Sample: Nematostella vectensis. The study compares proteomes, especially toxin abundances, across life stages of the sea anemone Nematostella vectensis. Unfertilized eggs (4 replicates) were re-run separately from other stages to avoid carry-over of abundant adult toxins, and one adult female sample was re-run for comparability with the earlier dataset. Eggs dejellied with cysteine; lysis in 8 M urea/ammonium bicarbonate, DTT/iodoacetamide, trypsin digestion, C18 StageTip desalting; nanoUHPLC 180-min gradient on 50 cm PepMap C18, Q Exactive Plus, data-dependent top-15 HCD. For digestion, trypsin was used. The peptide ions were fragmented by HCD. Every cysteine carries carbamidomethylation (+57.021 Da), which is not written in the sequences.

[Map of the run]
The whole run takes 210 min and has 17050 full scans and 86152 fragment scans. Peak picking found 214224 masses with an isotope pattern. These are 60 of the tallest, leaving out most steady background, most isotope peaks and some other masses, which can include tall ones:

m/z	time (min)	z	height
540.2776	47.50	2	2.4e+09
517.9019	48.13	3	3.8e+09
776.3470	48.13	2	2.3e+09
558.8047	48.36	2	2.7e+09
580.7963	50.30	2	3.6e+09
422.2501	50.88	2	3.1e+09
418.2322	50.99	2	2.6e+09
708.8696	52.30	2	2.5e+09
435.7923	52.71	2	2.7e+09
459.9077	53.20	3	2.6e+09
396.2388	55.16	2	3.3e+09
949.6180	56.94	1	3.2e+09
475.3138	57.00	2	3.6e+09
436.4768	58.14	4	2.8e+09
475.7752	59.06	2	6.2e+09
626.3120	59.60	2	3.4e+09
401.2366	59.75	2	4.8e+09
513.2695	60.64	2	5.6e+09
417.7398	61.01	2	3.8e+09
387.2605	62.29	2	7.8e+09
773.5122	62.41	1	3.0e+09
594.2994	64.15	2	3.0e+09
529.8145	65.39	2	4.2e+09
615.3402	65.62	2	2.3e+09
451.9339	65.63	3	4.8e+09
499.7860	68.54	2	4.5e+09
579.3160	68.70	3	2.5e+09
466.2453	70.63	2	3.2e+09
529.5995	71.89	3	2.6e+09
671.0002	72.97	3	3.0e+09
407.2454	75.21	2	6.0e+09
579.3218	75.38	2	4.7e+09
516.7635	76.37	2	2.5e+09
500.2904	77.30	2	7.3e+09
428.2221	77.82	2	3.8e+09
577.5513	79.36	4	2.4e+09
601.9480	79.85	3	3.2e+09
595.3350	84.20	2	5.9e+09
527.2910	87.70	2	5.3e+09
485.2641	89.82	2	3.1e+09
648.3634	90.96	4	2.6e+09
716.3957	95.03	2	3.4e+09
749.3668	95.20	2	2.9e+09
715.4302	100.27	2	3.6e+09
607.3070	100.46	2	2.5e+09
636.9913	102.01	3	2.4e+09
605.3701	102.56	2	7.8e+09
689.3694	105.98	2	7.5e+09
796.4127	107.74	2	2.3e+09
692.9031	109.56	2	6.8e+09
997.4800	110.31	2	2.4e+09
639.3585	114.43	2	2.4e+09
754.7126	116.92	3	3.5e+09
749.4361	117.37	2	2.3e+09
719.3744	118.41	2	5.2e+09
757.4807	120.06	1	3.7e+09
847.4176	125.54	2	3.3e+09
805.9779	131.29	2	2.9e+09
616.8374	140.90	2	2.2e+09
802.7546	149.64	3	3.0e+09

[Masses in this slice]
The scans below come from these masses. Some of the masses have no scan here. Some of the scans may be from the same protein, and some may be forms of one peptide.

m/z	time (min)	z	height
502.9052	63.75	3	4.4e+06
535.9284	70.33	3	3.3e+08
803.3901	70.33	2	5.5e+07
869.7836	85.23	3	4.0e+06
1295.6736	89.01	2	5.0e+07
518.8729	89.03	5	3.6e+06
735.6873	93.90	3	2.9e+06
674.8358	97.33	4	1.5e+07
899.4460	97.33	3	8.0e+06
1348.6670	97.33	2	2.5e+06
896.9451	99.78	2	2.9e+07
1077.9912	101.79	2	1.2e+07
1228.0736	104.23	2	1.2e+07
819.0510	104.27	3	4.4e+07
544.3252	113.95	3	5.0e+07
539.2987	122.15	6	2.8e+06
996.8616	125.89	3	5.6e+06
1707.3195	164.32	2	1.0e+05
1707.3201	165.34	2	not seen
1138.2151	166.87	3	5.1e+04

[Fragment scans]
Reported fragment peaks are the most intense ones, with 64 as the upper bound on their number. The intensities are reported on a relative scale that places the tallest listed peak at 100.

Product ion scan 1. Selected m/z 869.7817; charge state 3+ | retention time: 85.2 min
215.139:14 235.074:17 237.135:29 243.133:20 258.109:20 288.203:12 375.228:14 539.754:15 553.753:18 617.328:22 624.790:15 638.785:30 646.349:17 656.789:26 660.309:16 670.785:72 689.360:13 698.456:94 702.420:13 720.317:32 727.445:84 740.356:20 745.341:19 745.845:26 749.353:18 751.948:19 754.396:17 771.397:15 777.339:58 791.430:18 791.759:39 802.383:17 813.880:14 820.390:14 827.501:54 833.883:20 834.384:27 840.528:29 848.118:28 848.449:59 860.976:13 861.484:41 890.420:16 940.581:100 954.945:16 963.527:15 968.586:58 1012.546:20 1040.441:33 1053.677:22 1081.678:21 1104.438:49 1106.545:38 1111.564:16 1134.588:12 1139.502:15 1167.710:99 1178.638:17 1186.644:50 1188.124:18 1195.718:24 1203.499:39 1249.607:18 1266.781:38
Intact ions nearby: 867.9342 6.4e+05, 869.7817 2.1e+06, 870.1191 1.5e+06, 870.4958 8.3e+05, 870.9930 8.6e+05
Candidate: SM[+15.9949]PGNTNRDDVHVNILEPVIITR as its M+1 isotope, 90%
From: Uncharacterized protein (NEMVEDRAFT_v1g247592, A7SV43)
Ions assigned: 940.581 y8, 1167.710 y10, 698.456 y6, 670.785 b12^2, 848.449 p-CH4SO^3 iso1, 777.339 b14^2, 827.501 y7, 1186.644 y21^2, 1104.438 b10, 791.759 y21^3 iso1, 1203.499 b11, 1266.781 y11, 1040.441 b10-CH4SO, 720.317 b13^2, 237.135 internal-VH, 848.118 p-CH4SO^3, 834.384 b15^2 iso1, 1053.677 y9, 243.133 internal-LE, 833.883 b15^2, 751.948 y13^2, 791.430 y21^3, 235.074 b2, 890.420 b16^2, 954.945 b17^2, 1139.502 b11-CH4SO, 215.139 internal-IT, 702.420 y12^2

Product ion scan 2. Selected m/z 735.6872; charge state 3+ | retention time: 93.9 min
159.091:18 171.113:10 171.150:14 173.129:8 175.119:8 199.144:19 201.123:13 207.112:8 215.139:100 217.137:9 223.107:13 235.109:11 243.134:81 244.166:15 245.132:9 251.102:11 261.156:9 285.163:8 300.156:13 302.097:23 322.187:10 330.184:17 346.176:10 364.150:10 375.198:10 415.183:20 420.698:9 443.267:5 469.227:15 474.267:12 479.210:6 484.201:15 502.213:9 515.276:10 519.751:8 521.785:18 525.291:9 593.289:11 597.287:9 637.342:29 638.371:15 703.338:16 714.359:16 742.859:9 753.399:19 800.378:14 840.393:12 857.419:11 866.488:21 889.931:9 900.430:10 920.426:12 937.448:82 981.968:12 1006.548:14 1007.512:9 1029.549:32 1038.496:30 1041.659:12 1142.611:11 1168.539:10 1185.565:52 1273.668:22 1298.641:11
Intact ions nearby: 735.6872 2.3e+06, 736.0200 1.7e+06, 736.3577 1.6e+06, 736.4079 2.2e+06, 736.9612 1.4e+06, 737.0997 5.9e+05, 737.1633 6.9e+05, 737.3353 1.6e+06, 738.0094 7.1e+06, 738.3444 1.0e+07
Candidate: LEYSLDDAIFTPHNDVNNK, 99%
From: Uncharacterized protein (NEMVEDRAFT_v1g247592, A7SV43)
Ions assigned: 215.139 a2, 937.448 y8, 243.134 b2, 1185.565 y10, 1038.496 y9, 302.097 internal-DDA, 415.183 internal-LDDA, 703.338 y6, 469.227 y8^2, 800.378 y14^2, 300.156 internal-DAI, 201.123 internal-SL, 223.107 internal-YS-CO, 840.393 y7, 920.426 y8-NH3, 981.968 y17^2, 474.267 y4, 251.102 internal-YS, 1298.641 y11, 593.289 y10^2, 375.198 y3, 900.430 y16^2, 1168.539 y10-NH3, 346.176 internal-FTP, 261.156 y2, 742.859 y13^2, 420.698 y7^2, 173.129 internal-SL-CO, 519.751 y9^2, 479.210 internal-YSLD

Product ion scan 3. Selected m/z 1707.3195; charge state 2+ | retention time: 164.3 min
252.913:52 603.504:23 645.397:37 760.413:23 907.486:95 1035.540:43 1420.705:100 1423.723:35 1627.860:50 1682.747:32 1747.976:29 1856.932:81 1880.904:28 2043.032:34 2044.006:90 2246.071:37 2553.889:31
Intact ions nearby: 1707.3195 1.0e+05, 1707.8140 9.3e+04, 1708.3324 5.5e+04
Candidate: LYTQAGGYGAWMASVNDGFQFLQFDLGQVTK as its M+1 isotope, 60%
From: Uncharacterized protein (NEMVEDRAFT_v1g247592, A7SV43), if the peptide is right
Ions assigned: 907.486 y8, 1856.932 y16, 1627.860 y14, 645.397 y6, 2043.032 y18

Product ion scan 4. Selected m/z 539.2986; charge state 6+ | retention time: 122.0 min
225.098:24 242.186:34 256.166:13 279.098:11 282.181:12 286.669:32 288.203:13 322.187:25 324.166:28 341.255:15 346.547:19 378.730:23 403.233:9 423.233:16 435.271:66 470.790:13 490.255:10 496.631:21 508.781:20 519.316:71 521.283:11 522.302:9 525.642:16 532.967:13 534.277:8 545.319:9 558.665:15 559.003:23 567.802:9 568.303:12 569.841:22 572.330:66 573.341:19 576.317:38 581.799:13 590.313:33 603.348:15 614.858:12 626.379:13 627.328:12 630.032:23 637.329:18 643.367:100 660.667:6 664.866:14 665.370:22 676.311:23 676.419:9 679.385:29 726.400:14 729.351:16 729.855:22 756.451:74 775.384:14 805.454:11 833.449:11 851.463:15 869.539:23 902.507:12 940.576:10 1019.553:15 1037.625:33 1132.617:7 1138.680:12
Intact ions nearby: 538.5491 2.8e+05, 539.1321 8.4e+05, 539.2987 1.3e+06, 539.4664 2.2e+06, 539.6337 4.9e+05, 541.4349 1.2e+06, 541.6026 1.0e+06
Candidate: LKVFDGNKNYYDVVSHVITPAIIAHFIR as its M+1 isotope, 99%
From: Uncharacterized protein (NEMVEDRAFT_v1g247592, A7SV43)
Ions assigned: 643.367 y5, 756.451 y6, 519.316 y9^2, 572.330 y4, 435.271 y3, 242.186 b2, 590.313 b10^2, 1037.625 y9, 286.669 y4^2, 324.166 internal-VSH, 322.187 y5^2, 225.098 internal-SH, 378.730 y6^2, 630.032 y17^3, 559.003 y15^3 iso1, 869.539 y7, 729.855 b12^2 iso1, 569.841 y10^2, 496.631 y13^3, 508.781 b9^2, 346.547 y9^3, 525.642 y14^3, 729.351 b12^2, 423.233 internal-VVSH, 558.665 y15^3, 341.255 b3, 603.348 b5, 470.790 y8^2, 581.799 b10-NH3^2, 288.203 y2, 626.379 y11^2, 282.181 internal-PAI, 1138.680 y10, 902.507 b8, 279.098 internal-YD, 940.576 y8

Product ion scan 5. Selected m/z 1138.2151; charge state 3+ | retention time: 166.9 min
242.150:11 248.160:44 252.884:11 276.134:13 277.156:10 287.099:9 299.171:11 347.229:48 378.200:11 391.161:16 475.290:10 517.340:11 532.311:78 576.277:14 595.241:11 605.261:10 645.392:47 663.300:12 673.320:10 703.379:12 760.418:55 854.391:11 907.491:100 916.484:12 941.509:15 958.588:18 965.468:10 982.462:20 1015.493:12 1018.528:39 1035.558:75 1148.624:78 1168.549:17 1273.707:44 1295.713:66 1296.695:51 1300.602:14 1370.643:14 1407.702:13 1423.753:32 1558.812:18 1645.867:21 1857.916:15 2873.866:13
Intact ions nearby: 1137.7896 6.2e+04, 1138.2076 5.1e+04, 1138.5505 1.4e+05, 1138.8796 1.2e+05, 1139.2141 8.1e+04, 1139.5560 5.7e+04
Candidate: LYTQAGGYGAWMASVNDGFQFLQFDLGQVTK, 99%
From: Uncharacterized protein (NEMVEDRAFT_v1g247592, A7SV43)
Ions assigned: 907.491 y8, 1148.624 y10, 532.311 y5, 1035.558 y9, 1295.713 y11, 760.418 y7, 347.229 y3, 645.392 y6, 248.160 y2, 1018.528 y9-NH3, 1423.753 y12, 982.462 b10, 1168.549 b11, 391.161 internal-QFD, 1370.643 b13, 276.134 internal-FQ, 703.379 y12-H2O^2, 242.150 internal-LQ, 299.171 internal-LGQ, 854.391 b8, 378.200 b3, 277.156 b2, 475.290 y4, 673.320 b7-H2O, 287.099 internal-NDG

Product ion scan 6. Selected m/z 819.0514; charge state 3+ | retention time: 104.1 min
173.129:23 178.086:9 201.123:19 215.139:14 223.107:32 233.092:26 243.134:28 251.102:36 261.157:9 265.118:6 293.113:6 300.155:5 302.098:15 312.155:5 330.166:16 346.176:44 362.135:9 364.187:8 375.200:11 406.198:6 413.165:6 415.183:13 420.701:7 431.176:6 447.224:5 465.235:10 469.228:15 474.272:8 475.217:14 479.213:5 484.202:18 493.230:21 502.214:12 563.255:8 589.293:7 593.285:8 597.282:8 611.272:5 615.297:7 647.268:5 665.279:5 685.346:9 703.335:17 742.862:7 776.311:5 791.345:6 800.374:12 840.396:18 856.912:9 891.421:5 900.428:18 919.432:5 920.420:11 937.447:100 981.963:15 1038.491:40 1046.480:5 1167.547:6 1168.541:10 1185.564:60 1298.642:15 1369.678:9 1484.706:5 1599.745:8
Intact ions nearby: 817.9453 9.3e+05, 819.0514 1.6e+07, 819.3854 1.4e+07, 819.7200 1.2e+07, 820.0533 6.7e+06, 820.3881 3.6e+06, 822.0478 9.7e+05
Relative to scan 2, this peptide measures about 250.09 Da heavier. Recurring here: scan 2's y9, y10, y10^2, y11, y13^2, y14^2, y16^2 and y17^2. Moved by the same mass: that scan's b2 to 493.230 (b4 here).
Candidate: YSLEYSLDDAIFTPHNDVNNK, 99%
From: Uncharacterized protein (NEMVEDRAFT_v1g247592, A7SV43)
Ions assigned: 937.447 y8, 1185.564 y10, 346.176 b3-H2O, 1038.491 y9, 251.102 b2, 223.107 a2, 243.134 internal-LE, 233.092 b2-H2O, 173.129 internal-SL-CO, 493.230 b4, 201.123 internal-SL, 900.428 y16^2, 840.396 y7, 703.335 y6, 330.166 internal-SLE, 302.098 internal-DDA, 1298.642 y11, 981.963 y17^2, 469.228 y8^2, 475.217 b4-H2O, 215.139 internal-LE-CO, 415.183 internal-LDDA, 800.374 y14^2, 375.200 y3, 920.420 y8-NH3, 465.235 a4, 1168.541 y10-NH3, 1369.678 y12, 856.912 y15^2, 685.346 y12^2, 261.157 y2, 364.187 b3, 593.285 y10^2, 474.272 y4, 563.255 internal-PHNDV, 1599.745 y14, 420.701 y7^2, 742.862 y13^2, 589.293 y5, 431.176 internal-SLDD, 1167.547 y10-H2O, 293.113 internal-EY, 265.118 internal-EY-CO, 406.198 internal-LEY, 1484.706 y13, 919.432 y8-H2O, 300.155 internal-DAI, 312.155 internal-SLE-H2O, 447.224 internal-DAIF, 479.213 internal-YSLD, 1046.480 y18^2, 891.421 y16-H2O^2

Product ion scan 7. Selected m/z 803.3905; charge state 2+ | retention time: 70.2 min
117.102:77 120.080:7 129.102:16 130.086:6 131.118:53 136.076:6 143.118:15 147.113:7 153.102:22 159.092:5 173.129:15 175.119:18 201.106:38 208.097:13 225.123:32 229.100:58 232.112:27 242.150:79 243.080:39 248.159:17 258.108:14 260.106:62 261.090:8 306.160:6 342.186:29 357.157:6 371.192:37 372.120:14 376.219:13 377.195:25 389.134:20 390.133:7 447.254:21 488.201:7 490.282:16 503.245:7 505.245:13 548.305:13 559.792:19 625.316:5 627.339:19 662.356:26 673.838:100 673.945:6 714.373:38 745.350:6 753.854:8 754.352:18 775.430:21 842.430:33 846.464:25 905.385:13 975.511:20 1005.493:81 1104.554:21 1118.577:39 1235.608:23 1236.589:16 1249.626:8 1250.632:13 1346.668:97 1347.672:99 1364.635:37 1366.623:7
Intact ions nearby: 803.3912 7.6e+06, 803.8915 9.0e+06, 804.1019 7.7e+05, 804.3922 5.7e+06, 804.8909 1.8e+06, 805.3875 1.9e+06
Candidate: VCPMLYQSHIAMR, 99%
From: Uncharacterized protein (NEMVEDRAFT_v1g247592, A7SV43)
Ions assigned: 673.838 y11^2, 1347.672 y11 iso1, 1346.668 y11, 1005.493 y8, 260.106 b2, 1118.577 y9, 714.373 y6, 842.430 y7, 342.186 internal-PML, 232.112 a2, 377.195 y3, 389.134 internal-CPM, 627.339 y5, 559.792 y9^2, 175.119 y1, 490.282 y4, 505.245 internal-PMLY, 1249.626 y10, 753.854 y12^2, 503.245 y8^2, 488.201 b4, 745.350 y12-NH3^2, 306.160 y2, 357.157 b3, 136.076 imm. Y, 625.316 y10^2

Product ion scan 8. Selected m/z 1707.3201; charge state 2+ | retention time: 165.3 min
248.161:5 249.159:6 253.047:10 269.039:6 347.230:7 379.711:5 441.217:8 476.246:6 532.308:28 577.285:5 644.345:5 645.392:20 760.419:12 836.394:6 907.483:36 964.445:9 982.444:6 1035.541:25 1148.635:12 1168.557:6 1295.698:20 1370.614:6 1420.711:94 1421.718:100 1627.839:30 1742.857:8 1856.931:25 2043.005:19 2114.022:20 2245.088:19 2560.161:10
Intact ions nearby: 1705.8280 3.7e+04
Candidate: LYTQAGGYGAWMASVNDGFQFLQFDLGQVTK as its M+1 isotope, 99%
From: Uncharacterized protein (NEMVEDRAFT_v1g247592, A7SV43)
Ions assigned: 907.483 y8, 1627.839 y14, 532.308 y5, 1035.541 y9, 1856.931 y16, 2114.022 y19, 645.392 y6, 1295.698 y11, 2245.088 y20, 2043.005 y18, 760.419 y7, 1148.635 y10, 964.445 b10-H2O, 1742.857 y15, 347.230 y3, 1168.557 b11, 982.444 b10, 836.394 b8-H2O, 1370.614 b13, 249.159 a2, 248.161 y2

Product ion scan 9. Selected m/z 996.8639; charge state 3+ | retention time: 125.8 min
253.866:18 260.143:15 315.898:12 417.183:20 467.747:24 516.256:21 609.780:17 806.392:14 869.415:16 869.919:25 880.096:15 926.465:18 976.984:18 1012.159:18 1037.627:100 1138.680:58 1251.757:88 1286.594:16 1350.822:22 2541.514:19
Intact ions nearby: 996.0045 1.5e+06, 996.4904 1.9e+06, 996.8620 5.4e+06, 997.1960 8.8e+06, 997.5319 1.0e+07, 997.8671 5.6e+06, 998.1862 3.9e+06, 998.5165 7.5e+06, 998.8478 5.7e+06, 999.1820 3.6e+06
Candidate: VFDGNKNYYDVVSHVITPAIIAHFIR, 60%
From: Uncharacterized protein (NEMVEDRAFT_v1g247592, A7SV43), if the peptide is right
Ions assigned: 1037.627 y9, 1251.757 y11, 1138.680 y10, 869.919 b15^2 iso1, 1350.822 y12, 869.415 b15^2

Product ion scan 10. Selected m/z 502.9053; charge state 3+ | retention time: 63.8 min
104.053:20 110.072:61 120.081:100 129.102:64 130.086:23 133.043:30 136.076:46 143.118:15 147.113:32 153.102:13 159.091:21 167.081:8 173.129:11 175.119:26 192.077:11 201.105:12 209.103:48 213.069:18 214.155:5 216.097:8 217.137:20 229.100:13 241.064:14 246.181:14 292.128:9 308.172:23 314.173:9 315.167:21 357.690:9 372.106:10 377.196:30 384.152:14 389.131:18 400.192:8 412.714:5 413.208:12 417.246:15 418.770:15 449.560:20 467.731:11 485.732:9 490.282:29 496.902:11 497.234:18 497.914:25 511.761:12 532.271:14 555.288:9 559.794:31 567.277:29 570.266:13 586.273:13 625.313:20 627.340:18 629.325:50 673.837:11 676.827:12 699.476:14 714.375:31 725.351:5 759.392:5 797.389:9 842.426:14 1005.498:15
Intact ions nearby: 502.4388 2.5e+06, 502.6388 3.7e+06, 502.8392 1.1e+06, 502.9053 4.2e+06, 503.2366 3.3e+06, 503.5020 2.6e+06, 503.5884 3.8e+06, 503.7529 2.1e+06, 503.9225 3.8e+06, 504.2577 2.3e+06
Relative to scan 7, the neutral mass is about 99.07 Da lighter. Shared peaks include that scan's y4, y5, y6, y7, y8, y9^2, y10^2 and y11^2. Moved by the same mass: that scan's b4 to 389.131 (b3 here).
Candidate: CPMLYQSHIAMR, 99%
From: Uncharacterized protein (NEMVEDRAFT_v1g247592, A7SV43)
Ions assigned: 110.072 imm. H, 136.076 imm. Y, 714.375 y6, 559.794 y9^2, 377.196 y3, 133.043 a1, 490.282 y4, 175.119 y1, 449.560 y11^3, 104.053 imm. M, 625.313 y10^2, 497.234 p-NH3^3, 389.131 b3, 627.340 y5, 1005.498 y8, 842.426 y7, 413.208 y7-NH3^2, 496.902 p-H2O^3, 673.837 y11^2, 357.690 y6^2, 314.173 y5^2, 412.714 y7-H2O^2

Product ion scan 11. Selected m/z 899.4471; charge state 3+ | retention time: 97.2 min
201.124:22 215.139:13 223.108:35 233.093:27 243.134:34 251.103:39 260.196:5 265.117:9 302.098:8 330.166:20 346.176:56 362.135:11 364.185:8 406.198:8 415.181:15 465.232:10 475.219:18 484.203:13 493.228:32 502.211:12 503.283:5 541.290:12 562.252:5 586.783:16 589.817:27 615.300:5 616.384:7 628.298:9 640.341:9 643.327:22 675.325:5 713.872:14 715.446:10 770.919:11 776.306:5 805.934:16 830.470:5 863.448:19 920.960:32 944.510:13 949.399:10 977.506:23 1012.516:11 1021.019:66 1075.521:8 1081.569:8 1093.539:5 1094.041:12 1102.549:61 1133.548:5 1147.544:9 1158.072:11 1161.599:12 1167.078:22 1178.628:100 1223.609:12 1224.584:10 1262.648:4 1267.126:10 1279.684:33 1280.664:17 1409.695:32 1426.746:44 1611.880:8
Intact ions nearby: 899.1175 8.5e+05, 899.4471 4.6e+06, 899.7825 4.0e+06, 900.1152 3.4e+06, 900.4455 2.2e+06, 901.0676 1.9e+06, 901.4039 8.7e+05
Compared with scan 6, this peptide measures about 241.19 Da heavier. The peaks in common include scan 6's b2, b3 and b4. Moved by the same mass: scan 6's y3 to 616.384 (y5 here), y4 to 715.446 (y6 here), y5 to 830.470 (y7 here), y6 to 944.510 (y8 here), y7 to 1081.569 (y9 here).
Candidate: YSLEYSLDDAIFTPHNDVNNKLK, 99%
From: Uncharacterized protein (NEMVEDRAFT_v1g247592, A7SV43)
Ions assigned: 1178.628 y10, 1021.019 y18^2, 1102.549 y19^2, 346.176 b3-H2O, 1426.746 y12, 251.103 b2, 223.108 a2, 243.134 internal-LE, 1279.684 y11, 493.228 b4, 1409.695 y12-NH3, 920.960 y16^2, 589.817 y10^2, 233.093 b2-H2O, 977.506 y17^2, 1167.078 y20^2, 201.124 internal-SL, 330.166 internal-SLE, 863.448 y15^2, 475.219 b4-H2O, 805.934 y14^2, 415.181 internal-LDDA, 713.872 y12^2, 944.510 y8, 215.139 internal-LE-CO, 1094.041 y19-NH3^2, 1161.599 y10-NH3, 541.290 y9^2, 1223.609 y21^2, 1012.516 y18-NH3^2, 1158.072 y20-H2O^2, 1267.126 y22^2, 715.446 y6, 465.232 a4, 640.341 y11^2, 302.098 internal-DDA, 1081.569 y9, 364.185 b3, 406.198 internal-LEY, 616.384 y5, 260.196 y2, 1093.539 y19-H2O^2, 830.470 y7, 1262.648 y11-NH3

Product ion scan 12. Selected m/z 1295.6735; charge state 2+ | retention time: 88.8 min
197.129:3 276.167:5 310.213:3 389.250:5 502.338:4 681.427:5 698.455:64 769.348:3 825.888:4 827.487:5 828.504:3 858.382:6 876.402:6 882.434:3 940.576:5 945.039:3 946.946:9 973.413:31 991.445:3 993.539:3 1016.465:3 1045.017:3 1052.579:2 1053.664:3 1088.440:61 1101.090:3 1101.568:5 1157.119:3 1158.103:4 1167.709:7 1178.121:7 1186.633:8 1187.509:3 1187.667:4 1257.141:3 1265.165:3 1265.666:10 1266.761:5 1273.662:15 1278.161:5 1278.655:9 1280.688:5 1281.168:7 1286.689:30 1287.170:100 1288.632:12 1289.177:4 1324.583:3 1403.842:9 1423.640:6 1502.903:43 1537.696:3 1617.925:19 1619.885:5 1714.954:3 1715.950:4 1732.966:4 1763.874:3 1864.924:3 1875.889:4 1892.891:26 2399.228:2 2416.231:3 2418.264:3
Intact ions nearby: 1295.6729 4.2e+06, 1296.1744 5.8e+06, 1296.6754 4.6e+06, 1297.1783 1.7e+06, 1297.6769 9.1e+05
Candidate: SMPGNTNRDDVHVNILEPVIITR, 99%
From: Uncharacterized protein (NEMVEDRAFT_v1g247592, A7SV43)
Ions assigned: 1287.170 p-NH3^2, 698.455 y6, 1088.440 b10, 1502.903 y13, 973.413 b9, 1286.689 p-H2O^2, 1892.891 b17, 1617.925 y14, 946.946 b17^2, 1403.842 y12, 1186.633 y21^2, 1167.709 y10, 1178.121 y21-NH3^2, 1423.640 b13, 858.382 b8, 940.576 y8, 1101.568 b20^2, 681.427 y6-NH3, 1266.761 y11, 276.167 y2, 827.487 y7, 389.250 y3, 825.888 b15^2, 502.338 y4, 1732.966 y15, 1875.889 b17-NH3, 1715.950 y15-NH3, 1158.103 b21^2, 1053.664 y9, 1045.017 b19^2, 1324.583 b12, 1763.874 b16, 1187.509 b11, 945.039 y16^2, 769.348 b14^2, 882.434 b16^2, 1537.696 b14, 1101.090 y19-NH3^2, 993.539 y17-NH3^2, 1714.954 y15-H2O, 310.213 internal-PVI, 2416.231 b22, 197.129 internal-PV, 2399.228 b22-NH3, 1052.579 y18^2

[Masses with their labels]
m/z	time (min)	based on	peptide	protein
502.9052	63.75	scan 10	CPMLYQSHIAMR	Uncharacterized protein (A7SV43)
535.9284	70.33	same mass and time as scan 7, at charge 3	VCPMLYQSHIAMR	Uncharacterized protein (A7SV43)
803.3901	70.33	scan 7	VCPMLYQSHIAMR	Uncharacterized protein (A7SV43)
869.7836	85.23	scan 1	SM[+15.9949]PGNTNRDDVHVNILEPVIITR as its M+1 isotope	Uncharacterized protein (A7SV43)
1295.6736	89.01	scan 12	SMPGNTNRDDVHVNILEPVIITR	Uncharacterized protein (A7SV43)
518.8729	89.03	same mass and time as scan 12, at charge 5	SMPGNTNRDDVHVNILEPVIITR	Uncharacterized protein (A7SV43)
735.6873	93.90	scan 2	LEYSLDDAIFTPHNDVNNK	Uncharacterized protein (A7SV43)
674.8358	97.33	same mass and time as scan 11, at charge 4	YSLEYSLDDAIFTPHNDVNNKLK	Uncharacterized protein (A7SV43)
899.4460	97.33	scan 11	YSLEYSLDDAIFTPHNDVNNKLK	Uncharacterized protein (A7SV43)
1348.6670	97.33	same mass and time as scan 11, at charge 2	YSLEYSLDDAIFTPHNDVNNKLK	Uncharacterized protein (A7SV43)
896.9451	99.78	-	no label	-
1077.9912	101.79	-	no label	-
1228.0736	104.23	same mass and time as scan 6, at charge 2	YSLEYSLDDAIFTPHNDVNNK	Uncharacterized protein (A7SV43)
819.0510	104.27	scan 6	YSLEYSLDDAIFTPHNDVNNK	Uncharacterized protein (A7SV43)
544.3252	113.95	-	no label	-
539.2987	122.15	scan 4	LKVFDGNKNYYDVVSHVITPAIIAHFIR as its M+1 isotope	Uncharacterized protein (A7SV43)
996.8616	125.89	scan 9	VFDGNKNYYDVVSHVITPAIIAHFIR (uncertain)	Uncharacterized protein (A7SV43), if the peptide is right
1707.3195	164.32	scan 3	LYTQAGGYGAWMASVNDGFQFLQFDLGQVTK as its M+1 isotope (uncertain)	Uncharacterized protein (A7SV43), if the peptide is right
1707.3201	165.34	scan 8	LYTQAGGYGAWMASVNDGFQFLQFDLGQVTK as its M+1 isotope	Uncharacterized protein (A7SV43)
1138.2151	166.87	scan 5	LYTQAGGYGAWMASVNDGFQFLQFDLGQVTK	Uncharacterized protein (A7SV43)

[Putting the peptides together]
- Scans 1, 2, 4, 5, 6, 7, 8, 10, 11 and 12: 8 peptides of Uncharacterized protein (NEMVEDRAFT_v1g247592, A7SV43). These scans cover residues 279-301, 305-317, 363-393 and 412-460 of its 1323 residues. Scans 3 and 9 may belong here too.